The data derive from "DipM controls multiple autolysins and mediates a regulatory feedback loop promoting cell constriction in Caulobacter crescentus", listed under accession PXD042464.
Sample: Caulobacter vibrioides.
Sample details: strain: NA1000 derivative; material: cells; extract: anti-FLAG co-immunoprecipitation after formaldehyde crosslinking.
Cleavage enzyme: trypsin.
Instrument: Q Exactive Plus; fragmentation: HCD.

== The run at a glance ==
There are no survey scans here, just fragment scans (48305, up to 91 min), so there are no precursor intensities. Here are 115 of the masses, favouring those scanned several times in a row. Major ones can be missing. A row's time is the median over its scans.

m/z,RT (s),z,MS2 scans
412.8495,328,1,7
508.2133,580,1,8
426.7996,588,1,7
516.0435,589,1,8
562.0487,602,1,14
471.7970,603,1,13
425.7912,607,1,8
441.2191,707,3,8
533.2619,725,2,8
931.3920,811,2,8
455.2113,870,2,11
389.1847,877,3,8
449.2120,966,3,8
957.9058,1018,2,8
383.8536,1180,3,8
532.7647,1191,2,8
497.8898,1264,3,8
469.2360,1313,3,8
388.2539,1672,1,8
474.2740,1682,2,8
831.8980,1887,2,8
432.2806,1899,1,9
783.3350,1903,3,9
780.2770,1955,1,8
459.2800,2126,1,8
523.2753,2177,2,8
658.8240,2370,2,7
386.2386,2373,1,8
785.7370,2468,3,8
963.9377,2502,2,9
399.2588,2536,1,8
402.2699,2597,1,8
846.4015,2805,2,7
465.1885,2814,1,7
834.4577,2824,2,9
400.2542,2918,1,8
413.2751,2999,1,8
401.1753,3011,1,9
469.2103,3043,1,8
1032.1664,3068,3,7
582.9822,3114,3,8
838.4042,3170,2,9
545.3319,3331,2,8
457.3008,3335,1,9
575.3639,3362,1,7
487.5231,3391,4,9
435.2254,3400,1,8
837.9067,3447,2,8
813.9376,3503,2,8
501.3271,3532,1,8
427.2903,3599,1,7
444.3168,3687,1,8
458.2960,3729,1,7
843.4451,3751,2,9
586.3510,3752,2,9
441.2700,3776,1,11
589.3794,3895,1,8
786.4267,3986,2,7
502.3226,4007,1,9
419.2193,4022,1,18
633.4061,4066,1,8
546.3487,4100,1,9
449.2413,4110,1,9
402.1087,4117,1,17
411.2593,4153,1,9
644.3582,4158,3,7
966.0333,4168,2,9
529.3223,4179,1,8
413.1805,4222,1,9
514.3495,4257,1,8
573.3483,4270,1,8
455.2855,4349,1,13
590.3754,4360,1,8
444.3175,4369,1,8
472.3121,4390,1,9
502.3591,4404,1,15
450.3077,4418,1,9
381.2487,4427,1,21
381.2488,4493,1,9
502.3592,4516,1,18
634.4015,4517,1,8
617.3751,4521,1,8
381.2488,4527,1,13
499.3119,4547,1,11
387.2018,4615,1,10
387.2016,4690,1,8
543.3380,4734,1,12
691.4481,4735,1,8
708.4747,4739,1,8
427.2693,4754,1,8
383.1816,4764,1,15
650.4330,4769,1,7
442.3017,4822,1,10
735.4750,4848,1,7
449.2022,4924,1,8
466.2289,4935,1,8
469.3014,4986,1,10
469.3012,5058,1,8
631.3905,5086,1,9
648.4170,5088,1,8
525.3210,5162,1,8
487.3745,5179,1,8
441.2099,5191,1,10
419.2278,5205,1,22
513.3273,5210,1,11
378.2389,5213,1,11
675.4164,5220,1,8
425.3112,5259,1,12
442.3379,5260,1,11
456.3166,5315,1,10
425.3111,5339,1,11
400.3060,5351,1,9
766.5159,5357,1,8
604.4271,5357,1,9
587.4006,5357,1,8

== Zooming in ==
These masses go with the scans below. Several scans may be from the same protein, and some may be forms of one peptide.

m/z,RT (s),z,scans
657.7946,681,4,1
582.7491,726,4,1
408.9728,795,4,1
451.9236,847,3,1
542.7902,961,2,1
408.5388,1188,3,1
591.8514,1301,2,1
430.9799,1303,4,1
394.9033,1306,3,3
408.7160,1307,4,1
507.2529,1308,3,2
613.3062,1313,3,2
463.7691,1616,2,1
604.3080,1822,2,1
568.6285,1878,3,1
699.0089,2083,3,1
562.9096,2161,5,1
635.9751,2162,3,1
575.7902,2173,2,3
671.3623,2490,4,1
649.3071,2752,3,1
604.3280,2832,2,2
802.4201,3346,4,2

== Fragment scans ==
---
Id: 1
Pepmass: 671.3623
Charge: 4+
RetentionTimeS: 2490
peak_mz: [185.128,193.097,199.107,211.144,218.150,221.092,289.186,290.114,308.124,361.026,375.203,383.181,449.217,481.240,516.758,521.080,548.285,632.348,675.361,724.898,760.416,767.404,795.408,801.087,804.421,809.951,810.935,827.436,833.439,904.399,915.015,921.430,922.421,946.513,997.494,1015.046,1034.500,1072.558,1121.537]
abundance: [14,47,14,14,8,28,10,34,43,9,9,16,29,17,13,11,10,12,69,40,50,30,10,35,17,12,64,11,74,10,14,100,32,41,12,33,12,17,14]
Match: AIPTGVDHGTITAVSGGRPYEITTLR, probable, 90%
From: Poly(A) polymerase/tRNA-nucleotidyltransferase (CCNA_00413, A0A0H3C6S6)
Peak annotations: 185.13 (b2), 199.11 (int PT), 211.14 (int IP), 675.36 (y12²⁺), 724.90 (y13²⁺), 760.42 (y14²⁺), 767.40 (y22³⁺), 801.09 (y23³⁺), 810.94 (y15²⁺), 833.44 (y24³⁺), 946.51 (y18²⁺), 1015.05 (y19²⁺), 1072.56 (y20²⁺)

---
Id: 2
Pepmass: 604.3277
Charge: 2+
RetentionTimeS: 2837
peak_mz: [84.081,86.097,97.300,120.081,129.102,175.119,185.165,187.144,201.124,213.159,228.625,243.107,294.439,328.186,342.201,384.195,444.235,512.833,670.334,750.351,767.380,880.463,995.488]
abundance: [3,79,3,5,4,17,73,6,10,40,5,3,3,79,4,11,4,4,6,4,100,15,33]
Match: LVDLPGYGFAR, secure, 99%
From: Probable GTP-binding protein EngB (engB, B8H1E7)
Peak annotations: 86.10 (Imm-L/I), 120.08 (Imm-F), 175.12 (y1), 185.17 (a2), 213.16 (b2), 328.19 (b3), 384.20 (y7²⁺), 670.33 (y6), 750.35 (y7-NH3), 767.38 (y7), 880.46 (y8), 995.49 (y9)

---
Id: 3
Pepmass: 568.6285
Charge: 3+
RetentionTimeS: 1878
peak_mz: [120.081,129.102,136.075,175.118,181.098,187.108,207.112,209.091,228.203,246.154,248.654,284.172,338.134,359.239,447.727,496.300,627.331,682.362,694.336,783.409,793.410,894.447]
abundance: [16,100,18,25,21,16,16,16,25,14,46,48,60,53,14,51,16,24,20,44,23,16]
Match: [Gln->pyro-Glu]-QPELKDVQTDAHLAR, secure, 99%
From: Succinate dehydrogenase flavoprotein subunit (CCNA_03642, A0A0H3CCQ9)
Peak annotations: 175.12 (y1), 181.10 (a2), 209.09 (b2), 246.15 (y2), 248.65 (y4²⁺), 284.17 (y5²⁺), 338.13 (b3), 359.24 (y3), 447.73 (y8-NH3²⁺), 496.30 (y4), 627.33 (y11²⁺), 682.36 (y6), 694.34 (b6), 783.41 (y7), 793.41 (b7), 894.45 (y8-NH3)

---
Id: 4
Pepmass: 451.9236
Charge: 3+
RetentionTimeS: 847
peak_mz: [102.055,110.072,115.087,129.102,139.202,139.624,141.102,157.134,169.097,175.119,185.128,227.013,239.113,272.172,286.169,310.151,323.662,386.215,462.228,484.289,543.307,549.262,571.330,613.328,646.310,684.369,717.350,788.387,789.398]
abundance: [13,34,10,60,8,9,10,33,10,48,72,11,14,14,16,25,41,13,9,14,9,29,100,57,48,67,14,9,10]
Match: DRLVEAVGKNPR, secure, 99%
From: Poly(A) polymerase/tRNA-nucleotidyltransferase (CCNA_00413, A0A0H3C6S6)
Peak annotations: 102.06 (Imm-E), 175.12 (y1), 272.17 (y2), 286.17 (y5²⁺), 386.22 (y3), 484.29 (b4), 571.33 (y5), 613.33 (b5), 684.37 (b6)

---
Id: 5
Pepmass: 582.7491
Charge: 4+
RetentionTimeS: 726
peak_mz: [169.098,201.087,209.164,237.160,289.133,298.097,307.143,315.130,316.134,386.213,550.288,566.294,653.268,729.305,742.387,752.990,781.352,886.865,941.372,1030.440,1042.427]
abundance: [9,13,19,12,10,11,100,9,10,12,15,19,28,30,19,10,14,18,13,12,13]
Match: AAAENVHC[Carbamidomethyl]YGVNTC[Carbamidomethyl]KGSSDC[Carbamidomethyl]K, probable, 90%
From: Silver efflux pump (CCNA_03001, A0A0H3CDN1)
Peak annotations: 201.09 (int AE), 289.13 (y2-H2O), 298.10 (int HC[Carbamidomethyl]), 307.14 (y2), 315.13 (int AEN), 653.27 (y6), 729.31 (y19³⁺), 752.99 (y20³⁺), 781.35 (y7), 886.87 (y15²⁺), 941.37 (y8), 1042.43 (y9)

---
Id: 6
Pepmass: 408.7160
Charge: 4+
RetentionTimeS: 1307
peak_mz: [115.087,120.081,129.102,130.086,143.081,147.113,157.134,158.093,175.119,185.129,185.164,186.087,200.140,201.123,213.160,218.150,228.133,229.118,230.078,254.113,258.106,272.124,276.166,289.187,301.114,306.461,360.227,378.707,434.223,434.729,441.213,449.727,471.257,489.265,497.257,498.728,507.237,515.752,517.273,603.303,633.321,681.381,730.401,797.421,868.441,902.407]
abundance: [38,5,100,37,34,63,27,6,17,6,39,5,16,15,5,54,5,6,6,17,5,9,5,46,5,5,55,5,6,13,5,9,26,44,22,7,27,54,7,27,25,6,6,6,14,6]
Match: KMKDLNANDLEAAAK, secure, 99%
From: Large ribosomal subunit protein uL11 (rplK, B8H0P4)
Peak annotations: 115.09 (int AA-CO), 129.10 (y1-H2O), 130.09 (b3³⁺), 143.08 (int AA), 147.11 (y1), 158.09 (int NA-CO), 186.09 (int NA), 200.14 (y2-H2O), 201.12 (y2-NH3), 218.15 (y2), 228.13 (int LN), 229.12 (int DL), 230.08 (int ND), 254.11 (int EAA-H2O), 272.12 (int EAA), 289.19 (y3), 301.11 (int AND), 360.23 (y4), 449.73 (b8-NH3²⁺), 471.26 (y5-H2O), 489.27 (y5), 507.24 (b9-NH3²⁺), 515.75 (b9²⁺), 730.40 (b6)

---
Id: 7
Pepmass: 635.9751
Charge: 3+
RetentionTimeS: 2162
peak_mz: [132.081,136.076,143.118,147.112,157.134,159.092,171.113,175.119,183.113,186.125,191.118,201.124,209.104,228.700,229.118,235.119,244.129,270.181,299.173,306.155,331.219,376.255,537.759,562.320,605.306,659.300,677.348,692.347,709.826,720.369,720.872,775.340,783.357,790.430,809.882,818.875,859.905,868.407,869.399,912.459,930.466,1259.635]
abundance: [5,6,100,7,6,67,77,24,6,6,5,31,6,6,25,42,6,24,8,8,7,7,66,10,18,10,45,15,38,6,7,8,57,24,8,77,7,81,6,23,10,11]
Match: AVVAFTQDWNQDAERR, probable, 90%
From: Poly(A) polymerase/tRNA-nucleotidyltransferase (CCNA_00413, A0A0H3C6S6)
Peak annotations: 143.12 (a2), 159.09 (Imm-W), 171.11 (b2), 175.12 (y1), 270.18 (b3), 331.22 (y2), 537.76 (y8²⁺), 659.30 (y10²⁺), 709.83 (y11²⁺), 783.36 (y12²⁺), 818.88 (y13²⁺), 859.91 (y14-NH3²⁺), 868.41 (y14²⁺)
Apparently also in the isolation window: EVLPHAPDAWIDADKTK (3+), giving 147.11 (y1), 229.12 (b2), 376.26 (y3), 562.32 (y5), 677.35 (y6), 790.43 (y7), 930.47 (b9), 1259.64 (y11)

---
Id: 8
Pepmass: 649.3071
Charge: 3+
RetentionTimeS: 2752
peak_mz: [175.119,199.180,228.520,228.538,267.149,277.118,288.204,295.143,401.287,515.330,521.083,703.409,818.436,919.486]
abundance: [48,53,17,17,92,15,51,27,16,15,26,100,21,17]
Match: FFLHYGDM[Oxidation]TDSTNLIR, secure, 99%
From: GDP-mannose 4,6-dehydratase (gmd, A0A0H3C5Y5)
Peak annotations: 175.12 (y1), 267.15 (a2), 288.20 (y2), 295.14 (b2), 401.29 (y3), 515.33 (y4), 703.41 (y6), 818.44 (y7), 919.49 (y8)

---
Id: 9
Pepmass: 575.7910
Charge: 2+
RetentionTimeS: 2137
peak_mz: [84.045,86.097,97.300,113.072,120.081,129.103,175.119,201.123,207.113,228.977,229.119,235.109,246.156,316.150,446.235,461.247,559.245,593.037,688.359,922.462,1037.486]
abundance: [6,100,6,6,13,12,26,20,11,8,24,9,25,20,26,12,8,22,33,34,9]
Match: LDSFLEAEAR, secure, 99%
From: Methylcrotonyl-CoA carboxylase biotin-containing subunit (CCNA_02250, A0A0H3C9X8)
Peak annotations: 84.05 (Imm-E-H2O), 86.10 (Imm-L/I), 120.08 (Imm-F), 175.12 (y1), 201.12 (a2), 207.11 (int SF-CO), 229.12 (b2), 235.11 (int SF), 246.16 (y2), 316.15 (b3), 446.24 (y4), 688.36 (y6), 922.46 (y8), 1037.49 (y9)

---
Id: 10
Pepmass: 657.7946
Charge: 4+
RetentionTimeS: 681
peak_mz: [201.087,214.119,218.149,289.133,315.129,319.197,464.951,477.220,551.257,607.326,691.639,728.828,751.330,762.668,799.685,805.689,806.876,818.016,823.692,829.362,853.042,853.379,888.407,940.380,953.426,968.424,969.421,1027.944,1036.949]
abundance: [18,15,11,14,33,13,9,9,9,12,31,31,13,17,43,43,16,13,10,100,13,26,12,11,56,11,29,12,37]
Compared with scan 5, the neutral mass is about 300.18 Da heavier. Shifted by that mass, divided by the ion's charge: scan 5's y2 to 607.33 (y5 here), y15²⁺ to 1036.95 (y18²⁺ here), y19³⁺ to 829.36 (y22³⁺ here), y20³⁺ to 853.04 (y23³⁺ here).
Match: AAAENVHC[Carbamidomethyl]YGVNTC[Carbamidomethyl]KGSSDC[Carbamidomethyl]KTAK, secure, 99%
From: Silver efflux pump (CCNA_03001, A0A0H3CDN1)
Peak annotations: 201.09 (int AE), 214.12 (b3), 218.15 (y2), 289.13 (int C[Carbamidomethyl]K), 315.13 (int AEN), 319.20 (y3), 477.22 (y9²⁺), 607.33 (y5), 691.64 (y18³⁺), 728.83 (y13²⁺), 762.67 (y20³⁺), 805.69 (y21³⁺), 806.88 (y15²⁺), 829.36 (y22³⁺), 853.04 (y23³⁺), 853.38 (y23³⁺ isotope), 888.41 (y16²⁺), 953.43 (y9), 968.42 (y17²⁺), 1027.94 (y18-H2O²⁺), 1036.95 (y18²⁺)

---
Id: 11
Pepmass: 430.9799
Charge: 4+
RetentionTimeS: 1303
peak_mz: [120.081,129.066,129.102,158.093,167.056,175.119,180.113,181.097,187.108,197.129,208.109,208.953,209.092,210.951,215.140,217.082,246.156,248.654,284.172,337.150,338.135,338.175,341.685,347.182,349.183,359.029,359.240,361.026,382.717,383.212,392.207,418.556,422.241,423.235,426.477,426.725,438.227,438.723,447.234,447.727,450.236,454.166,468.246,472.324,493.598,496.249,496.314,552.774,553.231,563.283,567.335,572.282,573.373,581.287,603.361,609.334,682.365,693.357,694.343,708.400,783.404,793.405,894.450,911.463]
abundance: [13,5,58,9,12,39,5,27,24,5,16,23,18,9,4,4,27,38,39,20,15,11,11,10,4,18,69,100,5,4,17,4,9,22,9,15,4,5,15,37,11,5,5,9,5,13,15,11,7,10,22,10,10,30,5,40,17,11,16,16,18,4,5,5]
Compared with scan 3, the neutral mass is about 17.03 Da heavier. Recurring here: scan 3's y1, y2, y3, y4²⁺, y5²⁺, y6 and y7.
Match: QPELKDVQTDAHLAR, secure, 99%
From: Succinate dehydrogenase flavoprotein subunit (CCNA_03642, A0A0H3CCQ9)
Peak annotations: 158.09 (y1-NH3), 175.12 (y1), 208.11 (b2-H2O), 209.09 (b2-NH3), 217.08 (int TD), 246.16 (y2), 248.65 (y4²⁺), 284.17 (y5²⁺), 337.15 (b3-H2O), 338.14 (b3-NH3), 341.69 (y6²⁺), 347.18 (b6-H2O²⁺), 359.24 (y3), 392.21 (y7²⁺), 418.56 (y11³⁺), 426.48 (parent-H2O⁴⁺), 426.73 (parent-NH3⁴⁺), 447.23 (y8-H2O²⁺), 447.73 (y8-NH3²⁺), 450.24 (b4-H2O), 468.25 (b4), 563.28 (y10²⁺), 567.34 (y5), 682.37 (y6), 693.36 (b6-H2O), 694.34 (b6-NH3), 783.40 (y7), 793.41 (b7-NH3), 894.45 (y8-NH3), 911.46 (y8)
Apparently also in the isolation window: MGSGDHVIFSSR (3+), giving 349.18 (y3), 496.25 (y4), 609.33 (y5), 708.40 (y6)

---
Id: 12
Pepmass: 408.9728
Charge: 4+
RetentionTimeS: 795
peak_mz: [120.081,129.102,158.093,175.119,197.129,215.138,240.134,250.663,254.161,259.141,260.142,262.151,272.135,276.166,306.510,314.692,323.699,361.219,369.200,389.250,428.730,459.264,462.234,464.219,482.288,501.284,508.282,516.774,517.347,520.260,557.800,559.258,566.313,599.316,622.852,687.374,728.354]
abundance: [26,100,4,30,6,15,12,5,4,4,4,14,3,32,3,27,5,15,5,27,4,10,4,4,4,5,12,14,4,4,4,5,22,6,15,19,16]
Match: no peptide assigned

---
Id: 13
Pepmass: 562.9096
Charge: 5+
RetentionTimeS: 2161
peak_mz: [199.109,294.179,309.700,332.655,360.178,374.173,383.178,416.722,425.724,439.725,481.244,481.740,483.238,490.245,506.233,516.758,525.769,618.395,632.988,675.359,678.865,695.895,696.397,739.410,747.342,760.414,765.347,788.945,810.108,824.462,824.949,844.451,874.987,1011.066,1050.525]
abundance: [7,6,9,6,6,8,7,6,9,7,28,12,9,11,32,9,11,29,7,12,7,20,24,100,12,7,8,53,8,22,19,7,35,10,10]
Relative to scan 1, this peptide measures about 128.09 Da heavier. Shifted by that mass, divided by the ion's charge: scan 1's y12²⁺ to 739.41 (y13²⁺ here), y13²⁺ to 788.95 (y14²⁺ here), y14²⁺ to 824.46 (y15²⁺ here), y15²⁺ to 874.99 (y16²⁺ here), y22³⁺ to 810.11 (y23³⁺ here).
Match: AIPTGVDHGTITAVSGGRPYEITTLRK, probable, 90%
From: Poly(A) polymerase/tRNA-nucleotidyltransferase (CCNA_00413, A0A0H3C6S6)
Peak annotations: 199.11 (int PT), 309.70 (y5²⁺), 618.40 (y5), 695.90 (y12²⁺), 696.40 (y12²⁺ isotope), 739.41 (y13²⁺), 788.95 (y14²⁺), 810.11 (y23³⁺), 824.46 (y15²⁺), 874.99 (y16²⁺)

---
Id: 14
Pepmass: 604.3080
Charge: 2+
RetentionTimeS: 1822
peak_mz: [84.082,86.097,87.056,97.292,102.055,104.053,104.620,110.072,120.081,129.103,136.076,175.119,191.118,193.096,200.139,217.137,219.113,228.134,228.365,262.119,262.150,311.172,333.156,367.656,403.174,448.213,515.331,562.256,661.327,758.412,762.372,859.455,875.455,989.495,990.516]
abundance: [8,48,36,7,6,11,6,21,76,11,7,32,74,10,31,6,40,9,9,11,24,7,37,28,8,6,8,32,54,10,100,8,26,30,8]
Match: AFNLTVNGESR, secure, 99%
From: Membrane-bound aldehyde dehydrogenase iron-sulfur protein (CCNA_02353, A0A0H3CAF9)
Peak annotations: 86.10 (Imm-L/I), 87.06 (Imm-N), 102.06 (Imm-E), 120.08 (Imm-F), 175.12 (y1), 191.12 (a2), 200.14 (int NL-CO), 219.11 (b2), 228.13 (int NL), 262.12 (int FN), 262.15 (y2), 333.16 (b3), 448.21 (y4), 562.26 (y5), 661.33 (y6), 762.37 (y7), 875.46 (y8), 989.50 (y9)

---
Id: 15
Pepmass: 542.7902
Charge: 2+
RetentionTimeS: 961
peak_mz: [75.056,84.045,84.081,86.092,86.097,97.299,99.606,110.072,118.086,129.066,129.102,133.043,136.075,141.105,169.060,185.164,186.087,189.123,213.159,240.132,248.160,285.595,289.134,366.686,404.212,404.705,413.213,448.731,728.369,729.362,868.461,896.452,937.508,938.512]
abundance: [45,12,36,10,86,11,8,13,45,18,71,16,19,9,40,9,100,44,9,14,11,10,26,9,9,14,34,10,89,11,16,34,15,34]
Match: IRTGENGPAAV, probable, 90%
From: Nitrogen regulatory protein P-II (glnB, A0A0H3C8U4)
Peak annotations: 84.05 (Imm-E-H2O), 86.10 (Imm-L/I), 118.09 (y1), 189.12 (y2), 240.13 (int PAA), 404.21 (b8-H2O²⁺), 404.71 (b8-NH3²⁺), 413.21 (b8²⁺), 448.73 (b9²⁺), 728.37 (b7), 868.46 (a9), 896.45 (b9)

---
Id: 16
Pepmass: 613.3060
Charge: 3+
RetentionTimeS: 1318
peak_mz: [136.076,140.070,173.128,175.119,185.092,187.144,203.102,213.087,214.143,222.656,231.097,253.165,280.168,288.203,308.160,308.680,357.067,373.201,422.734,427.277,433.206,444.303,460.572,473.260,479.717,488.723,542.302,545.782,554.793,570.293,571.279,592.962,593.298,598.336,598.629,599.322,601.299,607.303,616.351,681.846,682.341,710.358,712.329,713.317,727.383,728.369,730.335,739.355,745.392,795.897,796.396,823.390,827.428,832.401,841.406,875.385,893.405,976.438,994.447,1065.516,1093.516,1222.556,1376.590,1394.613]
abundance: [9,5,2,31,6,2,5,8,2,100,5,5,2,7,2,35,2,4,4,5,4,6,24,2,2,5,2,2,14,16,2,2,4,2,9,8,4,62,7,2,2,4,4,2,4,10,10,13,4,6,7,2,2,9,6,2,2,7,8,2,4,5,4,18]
Match: ETIDRDYTVEGDLRR, secure, 99%
From: Small ribosomal subunit protein uS13 (rpsM, B8H4F6)
Peak annotations: 136.08 (Imm-Y), 175.12 (y1), 203.10 (a2), 213.09 (b2-H2O), 214.14 (y3-NH3²⁺), 222.66 (y3²⁺), 231.10 (b2), 280.17 (y4²⁺), 308.16 (b5²⁺), 308.68 (y5²⁺), 373.20 (y6²⁺), 422.73 (y7²⁺), 427.28 (y3-NH3), 444.30 (y3), 473.26 (y8²⁺), 488.72 (b8-H2O²⁺), 542.30 (y4-NH3), 545.78 (y9-H2O²⁺), 554.79 (y9²⁺), 570.29 (y14³⁺), 598.34 (y5-H2O), 599.32 (y5-NH3), 607.30 (parent-H2O³⁺), 616.35 (y5), 681.85 (y11-NH3²⁺), 682.34 (y11-NH3²⁺ isotope), 712.33 (b6-H2O), 713.32 (b6-NH3), 727.38 (y6-H2O), 728.37 (y6-NH3), 730.34 (b6), 739.36 (y12-NH3²⁺), 745.39 (y6), 795.90 (y13-NH3²⁺), 796.40 (y13-NH3²⁺ isotope), 823.39 (b14-H2O²⁺), 827.43 (y7-NH3), 832.40 (b14²⁺), 875.39 (b7-H2O), 893.41 (b7), 976.44 (b8-H2O), 994.45 (b8), 1065.52 (a9), 1093.52 (b9), 1222.56 (b10), 1376.59 (b12-H2O), 1394.61 (b12)

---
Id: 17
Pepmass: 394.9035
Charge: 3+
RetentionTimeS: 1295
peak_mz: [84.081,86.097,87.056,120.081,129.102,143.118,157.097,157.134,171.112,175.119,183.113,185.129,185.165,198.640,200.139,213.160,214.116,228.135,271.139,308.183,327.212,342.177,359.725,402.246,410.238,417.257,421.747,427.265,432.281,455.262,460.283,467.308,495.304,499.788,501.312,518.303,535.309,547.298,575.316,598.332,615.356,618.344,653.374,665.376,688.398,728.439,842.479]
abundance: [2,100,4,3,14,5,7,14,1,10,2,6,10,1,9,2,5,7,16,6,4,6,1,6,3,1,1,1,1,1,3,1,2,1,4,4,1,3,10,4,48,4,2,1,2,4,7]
Match: IAGVNIPTNKR, secure, 99%
From: Small ribosomal subunit protein uS13 (rpsM, B8H4F6)
Peak annotations: 84.08 (Imm-K-NH3), 86.10 (Imm-L/I), 87.06 (Imm-N), 129.10 (int GV-CO), 157.10 (int GV), 157.13 (a2), 175.12 (y1), 185.13 (b2), 200.14 (int NI-CO), 214.12 (int VN), 228.14 (int NI), 271.14 (int GVN), 308.18 (y5²⁺), 342.18 (int AGVN), 417.26 (y3), 421.75 (y7²⁺), 427.27 (a5), 455.26 (b5), 499.79 (y9²⁺), 518.30 (y4), 535.31 (y10²⁺), 598.33 (y5-NH3), 615.36 (y5), 728.44 (y6), 842.48 (y7)
Apparently also in the isolation window: GRLPASTVNLR (3+), giving 327.21 (b3), 402.25 (y3), 495.30 (b5), 501.31 (y4)

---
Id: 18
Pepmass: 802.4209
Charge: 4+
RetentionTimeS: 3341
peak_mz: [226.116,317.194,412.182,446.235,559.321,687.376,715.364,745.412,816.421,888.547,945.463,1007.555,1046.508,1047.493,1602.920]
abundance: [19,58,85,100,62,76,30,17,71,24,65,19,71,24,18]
Match: SEEQKLPKEPPILLPGAADFTEEQIEAAR, probable, 90%
From: Probable GTP-binding protein EngB (engB, B8H1E7)
Peak annotations: 226.12 (int PGA), 317.19 (y3), 412.18 (int PGAAD), 446.24 (y4), 559.32 (y5), 687.38 (y6), 715.36 (b6), 745.41 (b13²⁺), 816.42 (y7), 945.46 (y8), 1007.56 (b19²⁺), 1046.51 (y9), 1602.92 (b14)

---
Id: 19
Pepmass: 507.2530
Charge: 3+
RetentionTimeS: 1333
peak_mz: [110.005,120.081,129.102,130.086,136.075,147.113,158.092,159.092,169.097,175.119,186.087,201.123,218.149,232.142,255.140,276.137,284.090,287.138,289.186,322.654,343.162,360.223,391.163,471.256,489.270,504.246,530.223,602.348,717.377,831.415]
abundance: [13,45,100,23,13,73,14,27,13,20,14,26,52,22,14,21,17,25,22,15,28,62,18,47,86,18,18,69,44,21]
Relative to scan 6, this peptide measures about 112.10 Da lighter. Shared peaks include that scan's y1, y2, y3, y4 and y5.
Match: M[Oxidation]KDLNANDLEAAAK, secure, 99%
From: Large ribosomal subunit protein uL11 (rplK, B8H0P4)
Peak annotations: 129.10 (y1-H2O), 130.09 (y1-NH3), 147.11 (y1), 158.09 (int NA-CO), 186.09 (int NA), 201.12 (y2-NH3), 218.15 (y2), 276.14 (b2), 289.19 (y3), 343.16 (int DLN), 360.22 (y4), 391.16 (b3), 471.26 (y5-H2O), 489.27 (y5), 504.25 (b4), 602.35 (y6), 717.38 (y7), 831.42 (y8)

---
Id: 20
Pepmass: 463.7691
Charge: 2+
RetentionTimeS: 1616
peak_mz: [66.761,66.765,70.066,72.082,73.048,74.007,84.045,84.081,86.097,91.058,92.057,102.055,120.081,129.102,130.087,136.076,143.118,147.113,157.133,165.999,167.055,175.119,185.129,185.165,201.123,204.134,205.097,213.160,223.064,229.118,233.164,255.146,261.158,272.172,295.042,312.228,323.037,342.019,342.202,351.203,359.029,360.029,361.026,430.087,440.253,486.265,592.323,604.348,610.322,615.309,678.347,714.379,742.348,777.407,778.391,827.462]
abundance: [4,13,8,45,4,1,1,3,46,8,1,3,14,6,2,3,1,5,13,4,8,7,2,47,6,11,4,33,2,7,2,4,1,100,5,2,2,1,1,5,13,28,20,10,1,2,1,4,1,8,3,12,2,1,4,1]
Match: VLVEVDPR, secure, 99%
From: GDP-mannose 4,6-dehydratase (gmd, A0A0H3C5Y5)
Peak annotations: 70.07 (Imm-P), 72.08 (Imm-V), 84.05 (Imm-E-H2O), 86.10 (Imm-L/I), 102.06 (Imm-E), 175.12 (y1), 185.17 (a2), 201.12 (int VE-CO), 213.16 (b2), 229.12 (int VE), 255.15 (y2-NH3), 272.17 (y2), 312.23 (b3), 342.20 (int LVE), 486.27 (y4), 615.31 (y5), 714.38 (y6), 827.46 (y7)

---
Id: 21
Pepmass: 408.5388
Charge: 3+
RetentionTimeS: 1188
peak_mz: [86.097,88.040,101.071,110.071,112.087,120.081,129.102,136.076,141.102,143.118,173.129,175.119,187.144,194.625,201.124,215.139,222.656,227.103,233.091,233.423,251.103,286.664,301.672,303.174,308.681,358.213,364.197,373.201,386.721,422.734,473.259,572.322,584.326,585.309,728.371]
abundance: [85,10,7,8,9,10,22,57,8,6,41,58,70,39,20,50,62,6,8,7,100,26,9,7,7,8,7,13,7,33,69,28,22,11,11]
Relative to scan 16, the neutral mass is about 614.30 Da lighter. The peaks in common include that scan's y1, y3²⁺, y5²⁺, y6²⁺, y7²⁺ and y8²⁺.
Match: DYTVEGDLRR, secure, 99%
From: Small ribosomal subunit protein uS13 (rpsM, B8H4F6)
Peak annotations: 86.10 (Imm-L/I), 88.04 (a1), 112.09 (Imm-R-NH3), 136.08 (Imm-Y), 173.13 (int TV-CO), 175.12 (y1), 201.12 (int TV), 222.66 (y3²⁺), 251.10 (a2), 308.68 (y5²⁺), 364.20 (y6-H2O²⁺), 373.20 (y6²⁺), 422.73 (y7²⁺), 473.26 (y8²⁺), 728.37 (y6-NH3)

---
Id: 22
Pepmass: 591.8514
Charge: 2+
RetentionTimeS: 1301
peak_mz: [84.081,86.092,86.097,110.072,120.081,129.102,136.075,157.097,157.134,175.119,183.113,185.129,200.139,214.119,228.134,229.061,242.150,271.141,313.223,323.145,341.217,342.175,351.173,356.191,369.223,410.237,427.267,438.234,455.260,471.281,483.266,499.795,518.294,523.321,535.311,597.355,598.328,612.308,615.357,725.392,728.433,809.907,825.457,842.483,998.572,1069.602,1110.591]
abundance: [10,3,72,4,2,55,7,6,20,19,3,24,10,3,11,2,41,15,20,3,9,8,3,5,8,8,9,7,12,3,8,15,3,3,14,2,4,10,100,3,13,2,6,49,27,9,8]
Same neutral mass as scan 17, in a different charge state and at about the same time. The peaks in common include that scan's b2, b5, y1, y5, y6, y7, y9²⁺ and y10²⁺.
Match: IAGVNIPTNKR, secure, 99%
From: Small ribosomal subunit protein uS13 (rpsM, B8H4F6)
Peak annotations: 84.08 (Imm-K-NH3), 86.10 (Imm-L/I), 129.10 (int GV-CO), 157.10 (int GV), 157.13 (a2), 175.12 (y1), 185.13 (b2), 200.14 (int NI-CO), 214.12 (int VN), 228.13 (int NI), 242.15 (b3), 271.14 (int GVN), 313.22 (a4), 341.22 (b4), 342.18 (int AGVN), 427.27 (a5), 438.23 (b5-NH3), 455.26 (b5), 471.28 (y8²⁺), 499.80 (y9²⁺), 535.31 (y10²⁺), 598.33 (y5-NH3), 615.36 (y5), 728.43 (y6), 825.46 (y7-NH3), 842.48 (y7), 998.57 (y9), 1069.60 (y10)

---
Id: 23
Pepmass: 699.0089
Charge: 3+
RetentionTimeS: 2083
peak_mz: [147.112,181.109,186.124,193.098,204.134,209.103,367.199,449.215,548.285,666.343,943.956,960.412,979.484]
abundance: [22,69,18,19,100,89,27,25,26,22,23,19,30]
Match: HADGSTFDEVTRLPTTYGK, probable, 90%
From: Methylcrotonyl-CoA carboxylase biotin-containing subunit (CCNA_02250, A0A0H3C9X8)
Peak annotations: 147.11 (y1), 181.11 (a2), 186.12 (y2-H2O), 204.13 (y2), 209.10 (b2), 367.20 (y3), 666.34 (y6), 943.96 (y17²⁺), 979.48 (y18²⁺)

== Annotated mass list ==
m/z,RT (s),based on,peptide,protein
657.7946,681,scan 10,AAAENVHC[Carbamidomethyl]YGVNTC[Carbamidomethyl]KGSSDC[Carbamidomethyl]KTAK,Silver efflux pump (A0A0H3CDN1)
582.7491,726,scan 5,AAAENVHC[Carbamidomethyl]YGVNTC[Carbamidomethyl]KGSSDC[Carbamidomethyl]K,Silver efflux pump (A0A0H3CDN1)
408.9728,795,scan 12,no label,-
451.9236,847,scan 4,DRLVEAVGKNPR,Poly(A) polymerase/tRNA-nucleotidyltransferase (A0A0H3C6S6)
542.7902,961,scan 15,IRTGENGPAAV,glnB
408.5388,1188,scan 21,DYTVEGDLRR,rpsM
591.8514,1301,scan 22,IAGVNIPTNKR,rpsM
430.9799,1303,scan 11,QPELKDVQTDAHLAR,Succinate dehydrogenase flavoprotein subunit (A0A0H3CCQ9)
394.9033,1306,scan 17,IAGVNIPTNKR,rpsM
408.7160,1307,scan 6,KMKDLNANDLEAAAK,rplK
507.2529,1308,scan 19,M[Oxidation]KDLNANDLEAAAK,rplK
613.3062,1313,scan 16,ETIDRDYTVEGDLRR,rpsM
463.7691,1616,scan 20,VLVEVDPR,gmd
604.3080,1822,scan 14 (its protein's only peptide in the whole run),AFNLTVNGESR,Membrane-bound aldehyde dehydrogenase iron-sulfur protein (A0A0H3CAF9) (rests on one peptide)
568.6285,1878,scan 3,[Gln->pyro-Glu]-QPELKDVQTDAHLAR,Succinate dehydrogenase flavoprotein subunit (A0A0H3CCQ9)
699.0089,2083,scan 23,HADGSTFDEVTRLPTTYGK,Methylcrotonyl-CoA carboxylase biotin-containing subunit (A0A0H3C9X8)
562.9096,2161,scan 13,AIPTGVDHGTITAVSGGRPYEITTLRK,Poly(A) polymerase/tRNA-nucleotidyltransferase (A0A0H3C6S6)
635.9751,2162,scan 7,AVVAFTQDWNQDAERR,Poly(A) polymerase/tRNA-nucleotidyltransferase (A0A0H3C6S6)
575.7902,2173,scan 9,LDSFLEAEAR,Methylcrotonyl-CoA carboxylase biotin-containing subunit (A0A0H3C9X8)
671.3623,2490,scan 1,AIPTGVDHGTITAVSGGRPYEITTLR,Poly(A) polymerase/tRNA-nucleotidyltransferase (A0A0H3C6S6)
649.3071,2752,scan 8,FFLHYGDM[Oxidation]TDSTNLIR,gmd
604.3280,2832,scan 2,LVDLPGYGFAR,engB
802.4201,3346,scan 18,SEEQKLPKEPPILLPGAADFTEEQIEAAR,engB

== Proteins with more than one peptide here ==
- Scans 1, 4, 7 and 13: 4 peptides of Poly(A) polymerase/tRNA-nucleotidyltransferase (CCNA_00413, A0A0H3C6S6). These scans cover residues 74-100, 109-124 and 295-306 of its 417 residues.
- Scans 2 and 18: 2 peptides of Probable GTP-binding protein EngB (engB, B8H1E7). These scans cover residues 2-30 and 104-114 of its 229 residues.
- Scans 5 and 10: 2 peptides of Silver efflux pump (CCNA_03001, A0A0H3CDN1). These scans cover residues 38-61 of its 94 residues.
- Scans 6 and 19: 2 peptides of Large ribosomal subunit protein uL11 (rplK, B8H0P4). These scans cover residues 113-127 of its 143 residues.
- Scans 8 and 20: 2 peptides of GDP-mannose 4,6-dehydratase (gmd, A0A0H3C5Y5). These scans cover residues 63-78 and 298-305 of its 358 residues.
- Scans 9 and 23: 2 peptides of Methylcrotonyl-CoA carboxylase biotin-containing subunit (CCNA_02250, A0A0H3C9X8). These scans cover residues 470-479 and 533-551 of its 654 residues.
- Scans 16, 17, 21 and 22: 3 peptides of Small ribosomal subunit protein uS13 (rpsM, B8H4F6). These scans cover residues 4-14 and 58-72 of its 122 residues.